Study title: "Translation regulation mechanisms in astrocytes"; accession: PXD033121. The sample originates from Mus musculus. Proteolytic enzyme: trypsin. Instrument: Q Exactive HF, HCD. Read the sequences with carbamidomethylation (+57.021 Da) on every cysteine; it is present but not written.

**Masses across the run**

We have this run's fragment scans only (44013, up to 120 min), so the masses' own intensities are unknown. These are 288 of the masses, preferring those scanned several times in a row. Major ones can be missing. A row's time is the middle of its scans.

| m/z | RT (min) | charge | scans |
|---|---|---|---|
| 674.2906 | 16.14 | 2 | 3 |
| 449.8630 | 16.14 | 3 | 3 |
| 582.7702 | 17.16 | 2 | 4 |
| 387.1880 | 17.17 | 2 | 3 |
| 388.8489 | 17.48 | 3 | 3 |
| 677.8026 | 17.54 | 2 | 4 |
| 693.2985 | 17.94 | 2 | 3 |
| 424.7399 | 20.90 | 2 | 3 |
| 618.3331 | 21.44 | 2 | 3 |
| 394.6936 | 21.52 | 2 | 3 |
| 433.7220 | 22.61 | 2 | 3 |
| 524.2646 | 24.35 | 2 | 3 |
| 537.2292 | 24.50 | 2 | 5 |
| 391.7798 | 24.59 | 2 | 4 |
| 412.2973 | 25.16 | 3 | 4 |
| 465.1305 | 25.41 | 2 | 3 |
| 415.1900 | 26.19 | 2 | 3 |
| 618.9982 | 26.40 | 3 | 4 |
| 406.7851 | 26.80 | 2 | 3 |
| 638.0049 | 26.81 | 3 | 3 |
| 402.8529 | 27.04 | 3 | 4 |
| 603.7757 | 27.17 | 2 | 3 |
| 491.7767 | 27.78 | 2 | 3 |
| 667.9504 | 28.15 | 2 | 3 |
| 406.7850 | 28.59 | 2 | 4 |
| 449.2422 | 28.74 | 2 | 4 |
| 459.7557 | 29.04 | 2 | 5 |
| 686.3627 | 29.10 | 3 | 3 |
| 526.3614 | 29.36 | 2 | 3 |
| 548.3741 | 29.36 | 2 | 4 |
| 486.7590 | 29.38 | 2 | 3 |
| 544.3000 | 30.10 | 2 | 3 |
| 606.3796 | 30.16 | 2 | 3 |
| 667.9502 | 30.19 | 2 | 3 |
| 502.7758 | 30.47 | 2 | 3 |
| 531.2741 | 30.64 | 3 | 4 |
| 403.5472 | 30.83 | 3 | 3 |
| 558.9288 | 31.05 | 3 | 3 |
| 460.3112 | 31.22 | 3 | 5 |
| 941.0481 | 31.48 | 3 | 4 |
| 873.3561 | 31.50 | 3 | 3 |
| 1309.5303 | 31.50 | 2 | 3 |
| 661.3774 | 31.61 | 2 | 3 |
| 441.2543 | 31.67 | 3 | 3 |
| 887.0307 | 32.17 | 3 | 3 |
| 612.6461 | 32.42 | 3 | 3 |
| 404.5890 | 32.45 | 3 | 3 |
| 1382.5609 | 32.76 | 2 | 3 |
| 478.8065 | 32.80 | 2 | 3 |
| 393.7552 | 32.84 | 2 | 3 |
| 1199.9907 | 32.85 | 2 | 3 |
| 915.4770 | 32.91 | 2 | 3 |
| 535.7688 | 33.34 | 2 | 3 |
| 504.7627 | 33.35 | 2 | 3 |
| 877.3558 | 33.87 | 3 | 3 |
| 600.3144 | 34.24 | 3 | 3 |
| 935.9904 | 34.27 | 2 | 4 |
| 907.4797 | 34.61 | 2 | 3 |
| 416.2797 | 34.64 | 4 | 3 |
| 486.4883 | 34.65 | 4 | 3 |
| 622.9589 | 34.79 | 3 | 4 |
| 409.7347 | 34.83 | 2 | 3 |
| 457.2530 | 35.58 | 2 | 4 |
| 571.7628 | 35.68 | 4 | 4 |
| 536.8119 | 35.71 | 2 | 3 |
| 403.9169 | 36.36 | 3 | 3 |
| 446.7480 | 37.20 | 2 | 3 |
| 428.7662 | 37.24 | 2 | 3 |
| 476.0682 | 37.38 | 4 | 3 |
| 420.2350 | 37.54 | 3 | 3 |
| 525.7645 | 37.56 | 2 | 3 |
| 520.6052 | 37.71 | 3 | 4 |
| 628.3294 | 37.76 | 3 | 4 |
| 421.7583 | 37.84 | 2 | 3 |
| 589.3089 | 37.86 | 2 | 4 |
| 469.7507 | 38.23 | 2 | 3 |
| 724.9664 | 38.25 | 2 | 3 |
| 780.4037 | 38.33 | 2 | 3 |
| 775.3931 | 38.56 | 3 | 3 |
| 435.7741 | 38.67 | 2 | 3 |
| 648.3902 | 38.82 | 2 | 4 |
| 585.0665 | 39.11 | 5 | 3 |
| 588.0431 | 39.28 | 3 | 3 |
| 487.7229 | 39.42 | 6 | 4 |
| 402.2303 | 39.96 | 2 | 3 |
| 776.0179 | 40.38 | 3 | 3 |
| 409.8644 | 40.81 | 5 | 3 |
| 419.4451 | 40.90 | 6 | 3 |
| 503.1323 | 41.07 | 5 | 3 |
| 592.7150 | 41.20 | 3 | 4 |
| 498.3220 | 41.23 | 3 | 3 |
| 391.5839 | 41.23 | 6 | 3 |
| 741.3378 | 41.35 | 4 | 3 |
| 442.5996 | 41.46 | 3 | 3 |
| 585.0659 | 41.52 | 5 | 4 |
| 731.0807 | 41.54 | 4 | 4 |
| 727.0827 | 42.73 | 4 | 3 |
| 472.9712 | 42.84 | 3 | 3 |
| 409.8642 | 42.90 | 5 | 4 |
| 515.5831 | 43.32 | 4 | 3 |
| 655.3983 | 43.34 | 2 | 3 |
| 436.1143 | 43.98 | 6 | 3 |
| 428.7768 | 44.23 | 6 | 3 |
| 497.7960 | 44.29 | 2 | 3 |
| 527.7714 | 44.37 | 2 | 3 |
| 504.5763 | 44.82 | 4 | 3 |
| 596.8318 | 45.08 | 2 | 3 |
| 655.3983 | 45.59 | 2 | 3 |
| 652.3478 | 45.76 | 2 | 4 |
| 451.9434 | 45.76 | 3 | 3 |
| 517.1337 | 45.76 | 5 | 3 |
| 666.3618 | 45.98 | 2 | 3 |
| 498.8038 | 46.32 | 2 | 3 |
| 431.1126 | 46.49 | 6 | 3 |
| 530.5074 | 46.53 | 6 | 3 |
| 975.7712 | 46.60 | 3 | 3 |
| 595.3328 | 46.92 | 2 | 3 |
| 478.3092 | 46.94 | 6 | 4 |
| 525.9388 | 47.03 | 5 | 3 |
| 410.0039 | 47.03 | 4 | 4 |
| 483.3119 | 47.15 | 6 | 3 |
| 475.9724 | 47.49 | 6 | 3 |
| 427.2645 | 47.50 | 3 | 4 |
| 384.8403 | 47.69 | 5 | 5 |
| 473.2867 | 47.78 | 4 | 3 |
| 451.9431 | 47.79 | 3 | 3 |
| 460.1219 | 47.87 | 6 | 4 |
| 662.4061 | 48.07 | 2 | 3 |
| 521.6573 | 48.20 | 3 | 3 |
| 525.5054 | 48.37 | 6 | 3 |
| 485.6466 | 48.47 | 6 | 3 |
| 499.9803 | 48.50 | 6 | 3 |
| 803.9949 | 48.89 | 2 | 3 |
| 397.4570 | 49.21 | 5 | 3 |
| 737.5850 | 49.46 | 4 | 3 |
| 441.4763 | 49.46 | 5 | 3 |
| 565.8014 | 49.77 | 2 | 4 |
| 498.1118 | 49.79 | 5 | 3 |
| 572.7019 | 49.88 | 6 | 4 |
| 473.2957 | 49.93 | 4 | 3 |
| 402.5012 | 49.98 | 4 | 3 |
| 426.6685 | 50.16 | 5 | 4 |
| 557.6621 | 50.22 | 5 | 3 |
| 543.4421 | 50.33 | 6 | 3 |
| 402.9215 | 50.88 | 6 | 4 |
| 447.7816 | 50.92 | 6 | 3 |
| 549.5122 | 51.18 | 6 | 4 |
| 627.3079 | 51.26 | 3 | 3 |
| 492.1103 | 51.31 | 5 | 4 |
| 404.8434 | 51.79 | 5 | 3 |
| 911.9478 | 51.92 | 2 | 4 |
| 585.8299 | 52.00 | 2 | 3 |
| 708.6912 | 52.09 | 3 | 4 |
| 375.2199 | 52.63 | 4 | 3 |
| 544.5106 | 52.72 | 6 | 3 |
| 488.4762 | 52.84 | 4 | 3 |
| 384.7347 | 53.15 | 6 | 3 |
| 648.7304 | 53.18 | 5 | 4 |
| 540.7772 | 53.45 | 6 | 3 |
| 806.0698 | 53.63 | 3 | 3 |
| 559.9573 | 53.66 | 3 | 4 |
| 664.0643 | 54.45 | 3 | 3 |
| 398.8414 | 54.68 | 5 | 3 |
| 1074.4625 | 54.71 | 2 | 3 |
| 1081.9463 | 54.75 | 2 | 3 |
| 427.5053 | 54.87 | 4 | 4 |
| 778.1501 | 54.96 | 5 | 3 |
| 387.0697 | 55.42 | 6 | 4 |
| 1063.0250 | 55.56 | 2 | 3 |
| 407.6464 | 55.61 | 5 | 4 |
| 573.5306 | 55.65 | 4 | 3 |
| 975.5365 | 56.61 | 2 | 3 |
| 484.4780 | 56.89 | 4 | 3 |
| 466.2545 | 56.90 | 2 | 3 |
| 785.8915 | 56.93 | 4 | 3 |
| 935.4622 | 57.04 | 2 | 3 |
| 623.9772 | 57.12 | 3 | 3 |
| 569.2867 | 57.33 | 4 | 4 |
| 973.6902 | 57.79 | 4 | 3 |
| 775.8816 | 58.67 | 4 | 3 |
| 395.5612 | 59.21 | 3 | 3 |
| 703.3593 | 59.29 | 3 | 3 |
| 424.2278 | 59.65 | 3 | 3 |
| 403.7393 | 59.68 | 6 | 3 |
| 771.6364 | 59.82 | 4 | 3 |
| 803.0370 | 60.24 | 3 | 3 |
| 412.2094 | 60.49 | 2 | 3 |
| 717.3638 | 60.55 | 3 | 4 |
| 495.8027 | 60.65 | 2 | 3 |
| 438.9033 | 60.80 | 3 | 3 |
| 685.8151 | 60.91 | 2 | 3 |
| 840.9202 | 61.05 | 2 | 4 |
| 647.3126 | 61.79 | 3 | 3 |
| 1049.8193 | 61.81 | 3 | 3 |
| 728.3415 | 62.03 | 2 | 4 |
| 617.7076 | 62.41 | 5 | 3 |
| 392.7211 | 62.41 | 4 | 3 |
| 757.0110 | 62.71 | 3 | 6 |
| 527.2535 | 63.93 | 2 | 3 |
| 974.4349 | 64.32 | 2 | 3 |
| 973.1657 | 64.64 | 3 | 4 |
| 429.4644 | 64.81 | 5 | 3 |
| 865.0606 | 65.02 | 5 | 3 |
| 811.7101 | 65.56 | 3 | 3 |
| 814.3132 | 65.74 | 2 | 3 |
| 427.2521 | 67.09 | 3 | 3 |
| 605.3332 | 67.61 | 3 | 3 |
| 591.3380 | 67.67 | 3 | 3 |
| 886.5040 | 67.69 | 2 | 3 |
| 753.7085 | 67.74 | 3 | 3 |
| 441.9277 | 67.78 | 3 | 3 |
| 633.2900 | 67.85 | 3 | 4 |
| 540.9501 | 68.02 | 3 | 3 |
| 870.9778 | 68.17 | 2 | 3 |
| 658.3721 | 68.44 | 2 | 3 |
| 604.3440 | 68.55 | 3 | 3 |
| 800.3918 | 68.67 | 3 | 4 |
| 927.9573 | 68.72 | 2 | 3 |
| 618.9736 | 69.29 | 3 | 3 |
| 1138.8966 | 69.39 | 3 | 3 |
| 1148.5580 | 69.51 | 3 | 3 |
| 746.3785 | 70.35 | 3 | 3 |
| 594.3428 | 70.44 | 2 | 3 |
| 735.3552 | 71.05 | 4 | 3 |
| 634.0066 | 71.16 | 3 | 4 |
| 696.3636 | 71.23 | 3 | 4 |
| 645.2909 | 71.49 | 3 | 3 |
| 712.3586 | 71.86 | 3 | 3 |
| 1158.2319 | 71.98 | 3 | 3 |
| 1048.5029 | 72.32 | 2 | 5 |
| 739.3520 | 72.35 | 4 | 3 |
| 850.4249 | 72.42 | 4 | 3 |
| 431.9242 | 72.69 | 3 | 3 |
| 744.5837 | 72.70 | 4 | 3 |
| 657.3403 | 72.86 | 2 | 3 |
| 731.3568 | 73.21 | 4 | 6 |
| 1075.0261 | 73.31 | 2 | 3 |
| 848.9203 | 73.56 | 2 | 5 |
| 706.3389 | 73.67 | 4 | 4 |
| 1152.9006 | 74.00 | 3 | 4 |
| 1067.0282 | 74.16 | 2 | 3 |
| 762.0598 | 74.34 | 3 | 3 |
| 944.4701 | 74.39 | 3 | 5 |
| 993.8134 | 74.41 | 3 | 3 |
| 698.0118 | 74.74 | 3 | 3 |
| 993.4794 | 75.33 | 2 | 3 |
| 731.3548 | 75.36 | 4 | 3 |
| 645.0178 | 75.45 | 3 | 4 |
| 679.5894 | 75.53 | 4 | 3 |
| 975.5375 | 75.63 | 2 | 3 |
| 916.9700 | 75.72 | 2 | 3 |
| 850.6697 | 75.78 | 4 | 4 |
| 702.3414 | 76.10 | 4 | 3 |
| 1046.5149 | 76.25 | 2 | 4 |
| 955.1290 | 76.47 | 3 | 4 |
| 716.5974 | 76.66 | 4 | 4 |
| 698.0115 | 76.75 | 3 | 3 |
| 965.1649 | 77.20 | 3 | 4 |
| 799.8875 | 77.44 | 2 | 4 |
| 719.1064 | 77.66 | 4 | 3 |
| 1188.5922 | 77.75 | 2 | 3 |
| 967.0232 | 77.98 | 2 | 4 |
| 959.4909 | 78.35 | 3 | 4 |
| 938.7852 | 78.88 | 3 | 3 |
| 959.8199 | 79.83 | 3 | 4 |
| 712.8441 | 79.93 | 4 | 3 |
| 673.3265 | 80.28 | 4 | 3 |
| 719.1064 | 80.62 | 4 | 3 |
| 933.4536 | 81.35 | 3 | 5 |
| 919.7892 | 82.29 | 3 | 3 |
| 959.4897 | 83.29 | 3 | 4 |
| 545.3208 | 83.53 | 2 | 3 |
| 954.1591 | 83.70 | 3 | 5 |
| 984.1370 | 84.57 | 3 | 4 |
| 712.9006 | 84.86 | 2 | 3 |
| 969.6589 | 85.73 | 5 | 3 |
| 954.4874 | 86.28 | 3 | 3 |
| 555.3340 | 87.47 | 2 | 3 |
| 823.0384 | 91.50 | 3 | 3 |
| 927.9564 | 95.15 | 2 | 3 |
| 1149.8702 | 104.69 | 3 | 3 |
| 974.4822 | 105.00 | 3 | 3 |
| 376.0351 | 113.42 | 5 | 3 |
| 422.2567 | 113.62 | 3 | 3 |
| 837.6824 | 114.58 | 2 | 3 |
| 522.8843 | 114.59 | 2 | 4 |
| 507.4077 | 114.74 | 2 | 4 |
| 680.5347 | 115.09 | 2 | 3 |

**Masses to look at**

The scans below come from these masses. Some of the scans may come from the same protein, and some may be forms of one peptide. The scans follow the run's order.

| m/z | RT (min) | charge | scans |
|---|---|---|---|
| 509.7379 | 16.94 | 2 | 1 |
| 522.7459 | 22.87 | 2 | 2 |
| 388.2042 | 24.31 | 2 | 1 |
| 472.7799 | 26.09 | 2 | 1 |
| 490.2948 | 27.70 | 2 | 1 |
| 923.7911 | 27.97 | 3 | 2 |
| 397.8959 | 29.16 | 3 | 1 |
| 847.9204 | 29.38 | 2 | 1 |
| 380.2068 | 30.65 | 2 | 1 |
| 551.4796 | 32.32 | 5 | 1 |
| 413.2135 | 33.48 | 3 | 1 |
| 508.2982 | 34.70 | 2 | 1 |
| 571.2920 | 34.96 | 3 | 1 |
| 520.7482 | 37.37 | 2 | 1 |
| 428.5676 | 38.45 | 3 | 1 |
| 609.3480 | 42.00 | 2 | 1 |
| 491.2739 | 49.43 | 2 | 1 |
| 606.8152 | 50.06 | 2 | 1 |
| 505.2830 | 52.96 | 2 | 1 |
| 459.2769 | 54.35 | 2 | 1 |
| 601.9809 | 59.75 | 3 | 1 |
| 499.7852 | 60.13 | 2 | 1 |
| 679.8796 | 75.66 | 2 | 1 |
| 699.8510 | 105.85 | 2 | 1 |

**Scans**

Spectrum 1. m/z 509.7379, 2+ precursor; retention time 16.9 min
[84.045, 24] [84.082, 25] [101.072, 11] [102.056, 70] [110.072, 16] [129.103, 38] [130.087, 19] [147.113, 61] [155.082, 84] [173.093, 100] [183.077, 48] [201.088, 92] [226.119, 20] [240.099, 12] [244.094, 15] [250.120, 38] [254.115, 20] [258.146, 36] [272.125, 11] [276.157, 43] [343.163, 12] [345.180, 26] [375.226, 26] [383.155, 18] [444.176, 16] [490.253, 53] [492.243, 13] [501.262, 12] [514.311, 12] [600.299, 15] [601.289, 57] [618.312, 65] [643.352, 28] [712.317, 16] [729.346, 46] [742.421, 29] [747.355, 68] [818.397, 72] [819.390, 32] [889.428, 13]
Candidate sequences: {"EAAEQDVEK": "high"}
Protein: Large ribosomal subunit protein eL13 (Rpl13, P47963)
Identified fragments: 147.113 -> y1, 276.157 -> y2, 375.226 -> y3, 490.253 -> y4, 618.312 -> y5, 747.355 -> y6, 818.397 -> y7, 889.428 -> y8, 201.088 -> b2, 272.125 -> b3, 129.103 -> y1-H2O, 130.087 -> y1-NH3, 258.146 -> y2-H2O, 600.299 -> y5-H2O, 601.289 -> y5-NH3, 729.346 -> y6-H2O, 183.077 -> b2-H2O, 254.115 -> b3-H2O, 383.155 -> b4-H2O, 102.056 -> a1, 173.093 -> a2, 244.094 -> int. QD, 343.163 -> int. QDV, 444.176 -> int. AEQD, 84.045 -> imm(E-H2O), 84.082 -> imm(K-NH3), 101.072 -> imm(Q)

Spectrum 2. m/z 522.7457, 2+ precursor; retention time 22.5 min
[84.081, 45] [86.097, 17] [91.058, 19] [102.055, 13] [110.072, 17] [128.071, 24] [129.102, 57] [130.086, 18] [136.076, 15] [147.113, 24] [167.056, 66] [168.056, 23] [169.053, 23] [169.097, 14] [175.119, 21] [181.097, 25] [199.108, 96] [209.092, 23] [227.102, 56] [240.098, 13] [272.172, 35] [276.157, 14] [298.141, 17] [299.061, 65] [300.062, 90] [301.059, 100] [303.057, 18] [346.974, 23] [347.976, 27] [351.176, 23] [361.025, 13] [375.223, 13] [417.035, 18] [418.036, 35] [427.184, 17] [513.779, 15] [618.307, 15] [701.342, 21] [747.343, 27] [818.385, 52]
Relative to scan 1, the neutral mass is about 26.02 Da heavier. Recurring here: that scan's y1, y2, y3, y5, y6 and y7. Moved by the same mass: that scan's b2 to 227.102, b3 to 298.141.
Candidate sequences: {"[Delta:H(2)C(2)]-EAAEQDVEK": "fairly high"}
Protein: Large ribosomal subunit protein eL13 (Rpl13, P47963)
Identified fragments: 147.113 -> y1, 276.157 -> y2, 375.223 -> y3, 618.307 -> y5, 747.343 -> y6, 818.385 -> y7, 227.102 -> b2, 298.141 -> b3, 427.184 -> b4, 129.102 -> y1-H2O, 130.086 -> y1-NH3, 209.092 -> b2-H2O, 128.071 -> a1, 199.108 -> a2, 84.081 -> imm(K-NH3), 102.055 -> imm(E)

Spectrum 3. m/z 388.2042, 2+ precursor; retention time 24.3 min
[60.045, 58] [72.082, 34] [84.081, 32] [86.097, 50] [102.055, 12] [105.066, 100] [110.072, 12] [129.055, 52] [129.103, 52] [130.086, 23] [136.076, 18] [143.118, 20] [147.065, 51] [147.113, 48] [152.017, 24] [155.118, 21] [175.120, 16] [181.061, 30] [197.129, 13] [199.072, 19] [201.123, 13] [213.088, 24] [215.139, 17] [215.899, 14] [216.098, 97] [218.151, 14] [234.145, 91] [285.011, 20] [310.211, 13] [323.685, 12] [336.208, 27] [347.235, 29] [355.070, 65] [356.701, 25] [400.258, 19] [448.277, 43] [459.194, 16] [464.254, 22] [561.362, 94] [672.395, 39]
Candidate sequences: {"[Delta:H(2)C(2)]-EGVM[Oxidation]VAK": "low"}
Protein: Small ribosomal subunit protein eS10 (Rps10, P63325) (or a close relative), if the peptide is right
Identified fragments: 147.113 -> y1, 218.151 -> y2, 464.254 -> y4, 213.088 -> b2, 459.194 -> b4, 129.103 -> y1-H2O, 130.086 -> y1-NH3, 201.123 -> y2-NH3, 400.258 -> y4-CH4SO, 72.082 -> imm(V), 84.081 -> imm(K-NH3), 102.055 -> imm(E)

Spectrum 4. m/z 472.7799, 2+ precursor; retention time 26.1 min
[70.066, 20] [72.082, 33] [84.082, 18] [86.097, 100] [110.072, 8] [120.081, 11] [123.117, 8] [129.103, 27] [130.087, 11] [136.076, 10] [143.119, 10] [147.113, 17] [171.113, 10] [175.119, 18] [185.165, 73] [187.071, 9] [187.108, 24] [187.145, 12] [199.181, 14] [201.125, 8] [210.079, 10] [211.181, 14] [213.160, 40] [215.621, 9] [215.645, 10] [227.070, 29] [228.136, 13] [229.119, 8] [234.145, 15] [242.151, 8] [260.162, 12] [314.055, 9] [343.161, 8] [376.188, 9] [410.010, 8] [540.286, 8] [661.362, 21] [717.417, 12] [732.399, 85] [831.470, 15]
Candidate sequences: {"IVATNNKGK": "high"}
Protein: Thioredoxin reductase 1, cytoplasmic (Txnrd1, Q9JMH6)
Identified fragments: 147.113 -> y1, 661.362 -> y6, 732.399 -> y7, 831.470 -> y8, 213.160 -> b2, 129.103 -> y1-H2O, 130.087 -> y1-NH3, 187.108 -> y2-NH3, 185.165 -> a2, 143.119 -> int. VA-CO, 171.113 -> int. VA, 72.082 -> imm(V), 84.082 -> imm(K-NH3), 86.097 -> imm(L/I)

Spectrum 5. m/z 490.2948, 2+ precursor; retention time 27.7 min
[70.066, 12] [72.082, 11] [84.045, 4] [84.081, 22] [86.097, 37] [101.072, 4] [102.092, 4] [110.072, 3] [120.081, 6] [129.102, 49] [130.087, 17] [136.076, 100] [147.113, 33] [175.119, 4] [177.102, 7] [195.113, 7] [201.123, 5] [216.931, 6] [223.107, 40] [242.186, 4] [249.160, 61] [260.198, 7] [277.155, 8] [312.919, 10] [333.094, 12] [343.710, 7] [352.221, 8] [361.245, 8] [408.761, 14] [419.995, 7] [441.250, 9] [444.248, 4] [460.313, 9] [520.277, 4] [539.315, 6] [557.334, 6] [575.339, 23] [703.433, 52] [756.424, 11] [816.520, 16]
Candidate sequences: {"YLKDVTLK": "high"}
Protein: Large ribosomal subunit protein uL22 (Rpl17, Q9CPR4)
Identified fragments: 147.113 -> y1, 260.198 -> y2, 361.245 -> y3, 460.313 -> y4, 575.339 -> y5, 703.433 -> y6, 352.221 -> y6 2+, 816.520 -> y7, 408.761 -> y7 2+, 277.155 -> b2, 520.277 -> b4, 129.102 -> y1-H2O, 130.087 -> y1-NH3, 242.186 -> y2-H2O, 557.334 -> y5-H2O, 343.710 -> y6-NH3 2+, 249.160 -> a2, 201.123 -> int. VT, 444.248 -> int. KDVT, 72.082 -> imm(V), 84.081 -> imm(K-NH3), 86.097 -> imm(L/I), 136.076 -> imm(Y)

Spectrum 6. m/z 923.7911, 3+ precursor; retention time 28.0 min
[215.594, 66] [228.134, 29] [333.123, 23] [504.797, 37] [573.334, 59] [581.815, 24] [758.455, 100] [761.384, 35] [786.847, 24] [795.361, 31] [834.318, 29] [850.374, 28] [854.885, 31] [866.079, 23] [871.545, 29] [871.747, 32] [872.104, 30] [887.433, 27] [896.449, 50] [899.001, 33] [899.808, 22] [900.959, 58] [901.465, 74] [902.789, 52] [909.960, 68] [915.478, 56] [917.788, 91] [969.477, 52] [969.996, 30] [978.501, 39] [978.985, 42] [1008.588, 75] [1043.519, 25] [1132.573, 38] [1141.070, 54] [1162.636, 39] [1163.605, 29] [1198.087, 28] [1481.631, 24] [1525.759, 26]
Candidate sequences: {"GVAM[Oxidation]NPVEHPFGGGNH[Oxidation]QHIGKPSTIR": "very low", "GVAM[Oxidation]NPVEHP[Oxidation]FGGGNHQHIGKPSTIR": "very low"}
Too few site-determining ions to place the modification firmly.
Protein: Large ribosomal subunit protein uL2 (Rpl8, P62918), if the peptide is right
Identified fragments, taking the likeliest candidate: 573.334 -> y5, 758.455 -> y7, 871.545 -> y8, 1008.588 -> y9, 504.797 -> y9 2+, 909.960 -> y17 2+, 978.501 -> y18 2+, 1141.070 -> y21 2+, 1198.087 -> y22 2+, 228.134 -> b3, 900.959 -> y17-H2O 2+, 901.465 -> y17-NH3 2+, 969.477 -> y18-H2O 2+, 969.996 -> y18-NH3 2+, 1132.573 -> y21-NH3 2+, 887.433 -> b9-CH4SO, 917.788 -> prec-H2O 3+, 333.123 -> int. AM[Oxidation]N

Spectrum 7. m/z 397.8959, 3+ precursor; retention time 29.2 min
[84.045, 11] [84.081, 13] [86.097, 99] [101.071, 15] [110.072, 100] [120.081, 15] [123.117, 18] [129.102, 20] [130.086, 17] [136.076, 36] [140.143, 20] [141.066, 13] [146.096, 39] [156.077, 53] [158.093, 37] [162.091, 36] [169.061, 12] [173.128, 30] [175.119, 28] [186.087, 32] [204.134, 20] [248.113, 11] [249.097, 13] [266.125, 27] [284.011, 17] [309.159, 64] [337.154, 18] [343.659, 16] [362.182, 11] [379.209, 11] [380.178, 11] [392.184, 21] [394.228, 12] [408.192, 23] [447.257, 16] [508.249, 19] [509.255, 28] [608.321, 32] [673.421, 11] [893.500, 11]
Candidate sequences: {"IGQGYLIKDGK": "fairly high"}
Protein: Large ribosomal subunit protein uL3 (Rpl3, P27659)
Identified fragments: 204.134 -> y2, 447.257 -> y4, 673.421 -> y6, 893.500 -> y8, 129.102 -> y1-H2O, 130.086 -> y1-NH3, 84.045 -> imm(Q-NH3), 84.081 -> imm(K-NH3), 86.097 -> imm(L/I), 101.071 -> imm(Q), 136.076 -> imm(Y)

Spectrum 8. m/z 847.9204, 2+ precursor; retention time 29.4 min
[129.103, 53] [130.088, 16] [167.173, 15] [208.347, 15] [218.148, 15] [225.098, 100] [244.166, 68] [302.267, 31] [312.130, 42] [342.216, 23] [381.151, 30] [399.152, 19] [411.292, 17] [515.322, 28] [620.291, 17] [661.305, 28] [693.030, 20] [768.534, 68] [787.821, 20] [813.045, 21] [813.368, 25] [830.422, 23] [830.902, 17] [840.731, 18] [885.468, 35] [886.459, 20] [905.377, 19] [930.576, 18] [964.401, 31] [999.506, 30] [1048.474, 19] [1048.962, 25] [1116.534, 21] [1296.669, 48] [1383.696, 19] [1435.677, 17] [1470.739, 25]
Candidate sequences: {"SHSSPSLNPDASPVTAK": "fairly high"}
Protein: PH and SEC7 domain-containing protein 3 (Psd3, Q2PFD7)
Identified fragments: 218.148 -> y2, 515.322 -> y5, 885.468 -> y9, 999.506 -> y10, 1296.669 -> y13, 1383.696 -> y14, 1470.739 -> y15, 225.098 -> b2, 312.130 -> b3, 129.103 -> y1-H2O, 130.088 -> y1-NH3, 381.151 -> b4-H2O

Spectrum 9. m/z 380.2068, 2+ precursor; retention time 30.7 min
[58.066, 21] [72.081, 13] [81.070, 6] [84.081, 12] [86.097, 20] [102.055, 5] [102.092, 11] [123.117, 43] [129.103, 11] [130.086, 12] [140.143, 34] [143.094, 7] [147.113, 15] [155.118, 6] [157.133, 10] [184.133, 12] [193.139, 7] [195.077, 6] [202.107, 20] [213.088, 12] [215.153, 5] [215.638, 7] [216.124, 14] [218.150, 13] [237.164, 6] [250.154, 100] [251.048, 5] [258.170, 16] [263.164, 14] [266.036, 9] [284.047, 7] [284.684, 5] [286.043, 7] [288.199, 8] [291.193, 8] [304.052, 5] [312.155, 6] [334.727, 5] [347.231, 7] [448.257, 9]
Candidate sequences: {"[Delta:H(2)C(2)]-EGVMVAK": "fairly high"}
Protein: Small ribosomal subunit protein eS10 (Rps10, P63325) (or a close relative)
Identified fragments: 147.113 -> y1, 218.150 -> y2, 448.257 -> y4, 213.088 -> b2, 312.155 -> b3, 129.103 -> y1-H2O, 130.086 -> y1-NH3, 216.124 -> y4-NH3 2+, 195.077 -> b2-H2O, 72.081 -> imm(V), 84.081 -> imm(K-NH3), 102.055 -> imm(E)

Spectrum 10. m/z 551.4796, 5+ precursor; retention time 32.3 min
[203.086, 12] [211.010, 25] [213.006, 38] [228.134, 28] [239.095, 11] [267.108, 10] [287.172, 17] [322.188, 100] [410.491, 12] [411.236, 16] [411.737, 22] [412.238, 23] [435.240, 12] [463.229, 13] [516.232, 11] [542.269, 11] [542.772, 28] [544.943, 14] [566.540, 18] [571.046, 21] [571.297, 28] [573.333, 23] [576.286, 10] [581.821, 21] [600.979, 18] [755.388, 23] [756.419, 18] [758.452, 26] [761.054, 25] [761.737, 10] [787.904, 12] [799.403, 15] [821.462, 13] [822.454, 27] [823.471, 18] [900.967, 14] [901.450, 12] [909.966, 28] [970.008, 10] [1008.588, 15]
Candidate sequences: {"GVAMNPVEHPFGGGNH[Oxidation]QHIGKPSTIR": "very low"}
Protein: Large ribosomal subunit protein uL2 (Rpl8, P62918), if the peptide is right
Identified fragments: 573.333 -> y5, 287.172 -> y5 2+, 758.452 -> y7, 1008.588 -> y9, 787.904 -> y15 2+, 909.966 -> y17 2+, 761.054 -> y21 3+, 228.134 -> b3, 900.967 -> y17-H2O 2+, 901.450 -> y17-NH3 2+, 463.229 -> int. PVEH

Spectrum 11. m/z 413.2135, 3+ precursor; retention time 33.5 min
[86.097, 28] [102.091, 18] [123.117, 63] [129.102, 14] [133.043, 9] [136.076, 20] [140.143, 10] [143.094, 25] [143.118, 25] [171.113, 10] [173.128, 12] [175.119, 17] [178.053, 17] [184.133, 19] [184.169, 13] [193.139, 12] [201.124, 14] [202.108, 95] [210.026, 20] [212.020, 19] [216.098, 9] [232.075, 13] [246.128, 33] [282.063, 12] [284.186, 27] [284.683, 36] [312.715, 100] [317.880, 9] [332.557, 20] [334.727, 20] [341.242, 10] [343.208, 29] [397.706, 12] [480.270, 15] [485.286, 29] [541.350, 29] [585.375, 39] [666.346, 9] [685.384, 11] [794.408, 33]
Candidate sequences: {"VACIGAWHPAR": "high"}
Protein: Large ribosomal subunit protein uL3 (Rpl3, P27659) (or a close relative)
Identified fragments: 175.119 -> y1, 343.208 -> y3, 480.270 -> y4, 666.346 -> y5, 794.408 -> y7, 397.706 -> y7 2+, 171.113 -> b2, 143.118 -> a2, 86.097 -> imm(L/I), 133.043 -> imm(C(cam))

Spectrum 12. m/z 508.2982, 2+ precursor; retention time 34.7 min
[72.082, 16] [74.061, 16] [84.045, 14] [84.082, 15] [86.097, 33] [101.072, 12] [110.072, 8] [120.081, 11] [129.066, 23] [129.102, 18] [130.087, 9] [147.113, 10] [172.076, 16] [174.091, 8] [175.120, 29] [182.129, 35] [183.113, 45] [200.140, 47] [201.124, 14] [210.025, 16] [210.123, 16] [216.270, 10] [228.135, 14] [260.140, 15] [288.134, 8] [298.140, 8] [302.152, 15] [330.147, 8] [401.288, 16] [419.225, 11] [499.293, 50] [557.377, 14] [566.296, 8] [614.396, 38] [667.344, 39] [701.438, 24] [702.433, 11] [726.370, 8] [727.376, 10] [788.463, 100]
Candidate sequences: {"QVSSGGVLLR": "high"}
Protein: Complement C1q subcomponent subunit C (C1qc, Q02105)
Identified fragments: 175.120 -> y1, 401.288 -> y3, 557.377 -> y5, 614.396 -> y6, 701.438 -> y7, 788.463 -> y8, 228.135 -> b2, 210.123 -> b2-H2O, 298.140 -> b3-NH3, 101.072 -> a1, 200.140 -> a2, 499.293 -> prec-H2O 2+, 72.082 -> imm(V), 84.045 -> imm(Q-NH3), 86.097 -> imm(L/I)

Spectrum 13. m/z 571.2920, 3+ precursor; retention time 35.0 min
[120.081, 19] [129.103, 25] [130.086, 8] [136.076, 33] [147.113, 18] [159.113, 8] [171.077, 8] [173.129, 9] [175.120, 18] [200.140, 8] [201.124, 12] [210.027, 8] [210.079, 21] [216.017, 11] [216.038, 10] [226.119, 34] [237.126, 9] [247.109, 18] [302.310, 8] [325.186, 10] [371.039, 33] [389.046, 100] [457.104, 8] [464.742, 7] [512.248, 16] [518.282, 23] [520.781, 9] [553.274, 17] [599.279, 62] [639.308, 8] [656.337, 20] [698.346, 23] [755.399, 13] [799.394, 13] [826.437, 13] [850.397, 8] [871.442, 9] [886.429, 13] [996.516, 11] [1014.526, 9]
Candidate sequences: {"QIREEVASTVSSSYR": "high"}
Protein: Microtubule-associated protein 6 (Map6, Q7TSJ2)
Identified fragments: 175.120 -> y1, 512.248 -> y4, 599.279 -> y5, 698.346 -> y6, 799.394 -> y7, 886.429 -> y8, 656.337 -> b5, 755.399 -> b6, 826.437 -> b7, 1014.526 -> b9, 639.308 -> b5-NH3, 996.516 -> b9-H2O, 136.076 -> imm(Y)

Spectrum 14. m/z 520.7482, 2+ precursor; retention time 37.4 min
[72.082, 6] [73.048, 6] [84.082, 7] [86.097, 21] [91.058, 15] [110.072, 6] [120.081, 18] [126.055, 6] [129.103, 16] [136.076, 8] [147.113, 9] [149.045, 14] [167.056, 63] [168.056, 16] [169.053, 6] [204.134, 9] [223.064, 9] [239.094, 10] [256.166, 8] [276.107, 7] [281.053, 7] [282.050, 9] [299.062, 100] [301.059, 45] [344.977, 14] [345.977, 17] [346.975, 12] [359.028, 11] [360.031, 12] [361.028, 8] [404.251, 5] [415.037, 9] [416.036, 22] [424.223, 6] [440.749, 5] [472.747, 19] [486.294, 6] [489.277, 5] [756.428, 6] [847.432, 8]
Candidate sequences: {"EDSGTFSLGK": "fairly high"}
Protein: Interferon-inducible double-stranded RNA-dependent protein kinase activator A (Prkra, Q9WTX2)
Identified fragments: 147.113 -> y1, 204.134 -> y2, 404.251 -> y4, 129.103 -> y1-H2O, 84.082 -> imm(K-NH3), 86.097 -> imm(L/I), 120.081 -> imm(F)

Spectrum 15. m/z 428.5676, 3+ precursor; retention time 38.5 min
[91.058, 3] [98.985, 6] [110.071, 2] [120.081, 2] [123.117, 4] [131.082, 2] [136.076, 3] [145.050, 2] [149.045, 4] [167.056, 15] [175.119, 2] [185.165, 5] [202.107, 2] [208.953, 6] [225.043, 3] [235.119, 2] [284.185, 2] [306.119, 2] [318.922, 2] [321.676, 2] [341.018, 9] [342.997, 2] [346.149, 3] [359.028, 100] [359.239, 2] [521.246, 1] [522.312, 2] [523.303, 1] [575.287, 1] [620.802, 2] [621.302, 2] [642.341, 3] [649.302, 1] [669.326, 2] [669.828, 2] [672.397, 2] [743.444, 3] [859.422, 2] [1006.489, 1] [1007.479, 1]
Candidate sequences: {"[Acetyl]-GGGHVAQIYAIR": "very low"}
Protein: Small ribosomal subunit protein uS9 (Rps16, P14131), if the peptide is right
Identified fragments: 175.119 -> y1, 359.239 -> y3, 522.312 -> y4, 521.246 -> b6, 649.302 -> b7, 110.071 -> imm(H), 136.076 -> imm(Y)

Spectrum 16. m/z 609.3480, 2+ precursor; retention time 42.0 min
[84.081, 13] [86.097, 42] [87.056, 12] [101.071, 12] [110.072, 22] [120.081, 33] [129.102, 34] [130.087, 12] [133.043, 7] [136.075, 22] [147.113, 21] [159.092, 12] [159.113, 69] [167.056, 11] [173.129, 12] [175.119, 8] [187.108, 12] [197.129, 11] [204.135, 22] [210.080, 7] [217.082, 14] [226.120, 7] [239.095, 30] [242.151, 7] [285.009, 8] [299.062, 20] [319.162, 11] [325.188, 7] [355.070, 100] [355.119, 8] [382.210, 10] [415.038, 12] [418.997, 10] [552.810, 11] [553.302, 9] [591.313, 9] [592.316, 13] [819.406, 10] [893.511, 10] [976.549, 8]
Candidate sequences: {"[Delta:H(2)C(2)]-IGQGYLIKDGK": "medium"}
Protein: Large ribosomal subunit protein uL3 (Rpl3, P27659), if the peptide is right
Identified fragments: 147.113 -> y1, 204.135 -> y2, 319.162 -> y3, 893.511 -> y8, 197.129 -> b2, 325.188 -> b3, 382.210 -> b4, 129.102 -> y1-H2O, 130.087 -> y1-NH3, 187.108 -> y2-NH3, 84.081 -> imm(K-NH3), 86.097 -> imm(L/I), 101.071 -> imm(Q), 136.075 -> imm(Y)

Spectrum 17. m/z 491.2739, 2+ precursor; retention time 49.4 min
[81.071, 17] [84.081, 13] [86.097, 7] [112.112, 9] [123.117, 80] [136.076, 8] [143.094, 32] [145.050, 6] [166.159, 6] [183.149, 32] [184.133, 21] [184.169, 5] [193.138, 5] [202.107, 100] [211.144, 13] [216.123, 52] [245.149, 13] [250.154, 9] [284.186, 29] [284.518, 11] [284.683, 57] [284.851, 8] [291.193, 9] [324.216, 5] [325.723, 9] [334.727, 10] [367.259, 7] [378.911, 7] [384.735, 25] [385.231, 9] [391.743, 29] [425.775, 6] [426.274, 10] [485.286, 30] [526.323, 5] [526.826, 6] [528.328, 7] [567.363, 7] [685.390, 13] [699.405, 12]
Candidate sequences: not identified

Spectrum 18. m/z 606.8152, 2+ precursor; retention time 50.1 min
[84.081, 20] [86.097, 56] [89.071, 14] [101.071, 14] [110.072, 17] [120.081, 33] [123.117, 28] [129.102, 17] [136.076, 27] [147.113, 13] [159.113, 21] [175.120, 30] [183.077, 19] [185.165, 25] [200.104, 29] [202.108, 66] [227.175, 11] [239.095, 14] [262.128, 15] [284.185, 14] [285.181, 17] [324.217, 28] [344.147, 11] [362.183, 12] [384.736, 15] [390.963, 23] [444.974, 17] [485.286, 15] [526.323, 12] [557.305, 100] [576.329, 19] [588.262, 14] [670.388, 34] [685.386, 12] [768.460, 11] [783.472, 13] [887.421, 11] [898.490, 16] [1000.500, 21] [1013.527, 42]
Candidate sequences: {"AQDDLIPAVDR": "high"}
Protein: Shiftless antiviral inhibitor of ribosomal frameshifting protein homolog (Shfl, Q8CAK3)
Identified fragments: 175.120 -> y1, 557.305 -> y5, 670.388 -> y6, 783.472 -> y7, 898.490 -> y8, 1013.527 -> y9, 200.104 -> b2, 183.077 -> b2-NH3, 344.147 -> int. DDL, 86.097 -> imm(L/I), 101.071 -> imm(Q)

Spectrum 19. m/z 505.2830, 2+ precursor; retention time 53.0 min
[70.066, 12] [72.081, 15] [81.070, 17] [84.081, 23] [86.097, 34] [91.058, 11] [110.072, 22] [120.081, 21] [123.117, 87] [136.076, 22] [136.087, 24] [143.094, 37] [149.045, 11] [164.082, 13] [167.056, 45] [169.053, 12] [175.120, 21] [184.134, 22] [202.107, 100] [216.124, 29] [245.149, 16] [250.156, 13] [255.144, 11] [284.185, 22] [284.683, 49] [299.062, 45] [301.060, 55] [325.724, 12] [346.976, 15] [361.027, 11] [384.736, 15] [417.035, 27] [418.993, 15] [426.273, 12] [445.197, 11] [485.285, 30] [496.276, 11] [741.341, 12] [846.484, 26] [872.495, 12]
Candidate sequences: none found

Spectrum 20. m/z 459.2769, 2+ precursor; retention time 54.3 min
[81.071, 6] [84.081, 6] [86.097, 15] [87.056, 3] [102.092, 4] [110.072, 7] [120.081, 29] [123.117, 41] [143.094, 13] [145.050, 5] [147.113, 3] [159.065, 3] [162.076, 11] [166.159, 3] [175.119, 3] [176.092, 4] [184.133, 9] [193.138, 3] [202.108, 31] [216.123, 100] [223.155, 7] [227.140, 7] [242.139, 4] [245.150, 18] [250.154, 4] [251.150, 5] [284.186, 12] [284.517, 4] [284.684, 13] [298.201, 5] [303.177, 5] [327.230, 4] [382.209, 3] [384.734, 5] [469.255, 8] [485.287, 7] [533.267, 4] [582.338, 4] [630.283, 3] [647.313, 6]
Candidate sequences: not identified

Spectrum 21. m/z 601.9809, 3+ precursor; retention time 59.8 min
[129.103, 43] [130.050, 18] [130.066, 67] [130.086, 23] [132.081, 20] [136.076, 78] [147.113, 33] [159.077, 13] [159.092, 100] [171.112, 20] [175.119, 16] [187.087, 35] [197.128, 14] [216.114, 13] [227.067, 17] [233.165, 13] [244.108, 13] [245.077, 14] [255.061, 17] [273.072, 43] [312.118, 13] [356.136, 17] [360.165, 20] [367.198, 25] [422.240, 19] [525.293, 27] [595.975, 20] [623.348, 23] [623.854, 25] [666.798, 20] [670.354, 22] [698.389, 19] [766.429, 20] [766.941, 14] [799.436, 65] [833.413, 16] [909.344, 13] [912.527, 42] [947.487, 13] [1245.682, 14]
Candidate sequences: {"[Acetyl]-DDASKPVHLTAFLGYK": "medium"}
Protein: Large ribosomal subunit protein uL3 (Rpl3, P27659), if the peptide is right
Identified fragments: 147.113 -> y1, 367.198 -> y3, 698.389 -> y6, 799.436 -> y7, 912.527 -> y8, 525.293 -> y9 2+, 623.348 -> y11 2+, 766.429 -> y14 2+, 273.072 -> b2, 129.103 -> y1-H2O, 130.086 -> y1-NH3, 255.061 -> b2-H2O, 130.050 -> a1, 245.077 -> a2, 595.975 -> prec-H2O 3+, 159.077 -> int. AS, 171.112 -> int. LG, 197.128 -> int. PV, 136.076 -> imm(Y), 623.854 -> y11 2+ 13C

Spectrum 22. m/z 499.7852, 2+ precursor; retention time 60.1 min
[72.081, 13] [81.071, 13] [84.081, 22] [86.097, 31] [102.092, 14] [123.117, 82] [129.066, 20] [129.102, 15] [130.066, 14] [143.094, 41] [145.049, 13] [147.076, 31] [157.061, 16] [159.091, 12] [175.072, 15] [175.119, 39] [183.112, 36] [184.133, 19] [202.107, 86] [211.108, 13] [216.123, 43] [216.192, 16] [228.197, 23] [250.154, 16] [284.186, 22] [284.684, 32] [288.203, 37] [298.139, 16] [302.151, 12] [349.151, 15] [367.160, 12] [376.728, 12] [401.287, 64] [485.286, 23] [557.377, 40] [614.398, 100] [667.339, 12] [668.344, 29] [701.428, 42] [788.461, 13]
Against scan 12, this peptide measures about 17.03 Da lighter. Shared peaks include that scan's y1, y3, y5, y6, y7 and y8. Shifted by that mass: that scan's b2 to 211.108.
Candidate sequences: {"[Gln->pyro-Glu]-QVSSGGVLLR": "high"}
Protein: Complement C1q subcomponent subunit C (C1qc, Q02105)
Identified fragments: 175.119 -> y1, 288.203 -> y2, 401.287 -> y3, 557.377 -> y5, 614.398 -> y6, 701.428 -> y7, 788.461 -> y8, 211.108 -> b2, 298.139 -> b3, 367.160 -> b4-H2O, 183.112 -> a2, 147.076 -> int. SS-CO, 157.061 -> int. SS-H2O, 175.072 -> int. SS, 72.081 -> imm(V), 86.097 -> imm(L/I)

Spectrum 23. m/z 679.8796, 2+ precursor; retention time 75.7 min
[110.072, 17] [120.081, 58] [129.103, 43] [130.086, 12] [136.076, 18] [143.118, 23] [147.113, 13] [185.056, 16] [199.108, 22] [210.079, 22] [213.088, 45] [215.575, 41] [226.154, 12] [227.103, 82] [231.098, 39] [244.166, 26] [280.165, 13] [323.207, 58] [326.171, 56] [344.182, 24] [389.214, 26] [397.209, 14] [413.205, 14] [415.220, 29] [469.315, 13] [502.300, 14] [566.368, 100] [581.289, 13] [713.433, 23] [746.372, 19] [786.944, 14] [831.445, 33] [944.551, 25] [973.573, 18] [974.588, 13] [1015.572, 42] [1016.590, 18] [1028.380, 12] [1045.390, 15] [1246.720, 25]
Candidate sequences: {"[Acetyl]-TSIAIDTIINQK": "medium"}
Protein: ATP synthase F(1) complex subunit alpha, mitochondrial (Atp5f1a, Q03265), if the peptide is right
Identified fragments: 147.113 -> y1, 389.214 -> y3, 502.300 -> y4, 944.551 -> y8, 1015.572 -> y9, 231.098 -> b2, 344.182 -> b3, 415.220 -> b4, 129.103 -> y1-H2O, 130.086 -> y1-NH3, 213.088 -> b2-H2O, 326.171 -> b3-H2O, 397.209 -> b4-H2O

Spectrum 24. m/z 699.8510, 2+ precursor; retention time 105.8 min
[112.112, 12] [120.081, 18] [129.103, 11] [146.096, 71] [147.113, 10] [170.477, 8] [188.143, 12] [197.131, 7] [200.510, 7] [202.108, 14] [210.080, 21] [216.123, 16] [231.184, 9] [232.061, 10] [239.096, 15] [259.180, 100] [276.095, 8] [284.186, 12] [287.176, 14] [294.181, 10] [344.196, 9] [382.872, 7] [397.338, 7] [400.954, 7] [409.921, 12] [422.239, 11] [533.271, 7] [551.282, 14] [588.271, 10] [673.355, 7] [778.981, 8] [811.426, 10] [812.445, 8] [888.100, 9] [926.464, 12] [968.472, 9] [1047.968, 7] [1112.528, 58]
Candidate sequences: {"[Delta:H(2)C(2)]-IFGEDFIEQFK": "fairly high"}
Protein: Heat shock 70 kDa protein 12A (Hspa12a, Q8K0U4)
Identified fragments: 147.113 -> y1, 294.181 -> y2, 422.239 -> y3, 551.282 -> y4, 811.426 -> y6, 926.464 -> y7, 1112.528 -> y9, 287.176 -> b2, 344.196 -> b3, 588.271 -> b5, 129.103 -> y1-H2O, 533.271 -> y4-H2O, 112.112 -> a1, 259.180 -> a2, 120.081 -> imm(F)

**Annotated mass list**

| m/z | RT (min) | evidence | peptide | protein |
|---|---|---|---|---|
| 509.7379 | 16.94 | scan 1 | EAAEQDVEK | Rpl13 |
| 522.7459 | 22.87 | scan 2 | [Delta:H(2)C(2)]-EAAEQDVEK | Rpl13 |
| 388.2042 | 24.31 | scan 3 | [Delta:H(2)C(2)]-EGVM[Oxidation]VAK (only a guess) | Rps10 (or a close relative), if the peptide is right |
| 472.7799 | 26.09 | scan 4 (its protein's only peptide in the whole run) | IVATNNKGK | Txnrd1 (rests on one peptide) |
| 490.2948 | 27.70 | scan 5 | YLKDVTLK | Rpl17 |
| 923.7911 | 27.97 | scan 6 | GVAM[Oxidation]NPVEHPFGGGNH[Oxidation]QHIGKPSTIR (only a guess) | Rpl8, if the peptide is right |
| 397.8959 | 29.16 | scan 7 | IGQGYLIKDGK | Rpl3 |
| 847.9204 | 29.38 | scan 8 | SHSSPSLNPDASPVTAK | Psd3 |
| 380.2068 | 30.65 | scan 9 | [Delta:H(2)C(2)]-EGVMVAK | Rps10 (or a close relative) |
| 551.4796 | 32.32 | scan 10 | GVAMNPVEHPFGGGNH[Oxidation]QHIGKPSTIR (only a guess) | Rpl8, if the peptide is right |
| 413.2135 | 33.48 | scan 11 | VACIGAWHPAR | Rpl3 (or a close relative) |
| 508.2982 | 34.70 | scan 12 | QVSSGGVLLR | C1qc |
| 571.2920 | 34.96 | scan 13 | QIREEVASTVSSSYR | Map6 |
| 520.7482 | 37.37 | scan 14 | EDSGTFSLGK | Prkra |
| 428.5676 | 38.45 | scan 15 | [Acetyl]-GGGHVAQIYAIR (only a guess) | Rps16, if the peptide is right |
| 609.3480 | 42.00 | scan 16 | [Delta:H(2)C(2)]-IGQGYLIKDGK (uncertain) | Rpl3, if the peptide is right |
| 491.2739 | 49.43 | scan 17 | unassigned | - |
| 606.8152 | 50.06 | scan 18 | AQDDLIPAVDR | Shfl |
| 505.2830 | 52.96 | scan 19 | unassigned | - |
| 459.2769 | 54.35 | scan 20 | unassigned | - |
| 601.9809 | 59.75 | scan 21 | [Acetyl]-DDASKPVHLTAFLGYK (uncertain) | Rpl3, if the peptide is right |
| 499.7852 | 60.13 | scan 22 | [Gln->pyro-Glu]-QVSSGGVLLR | C1qc |
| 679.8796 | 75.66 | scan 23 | [Acetyl]-TSIAIDTIINQK (uncertain) | Atp5f1a, if the peptide is right |
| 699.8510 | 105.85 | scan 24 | [Delta:H(2)C(2)]-IFGEDFIEQFK | Hspa12a |

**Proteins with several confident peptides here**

- Scans 7 and 11: 2 peptides of Large ribosomal subunit protein uL3 (Rpl3, P27659). These scans cover residues 251-261 and 287-297 of its 403 residues. 1 of the peptides could also come from a close relative. Scans 16 and 21 may belong here too.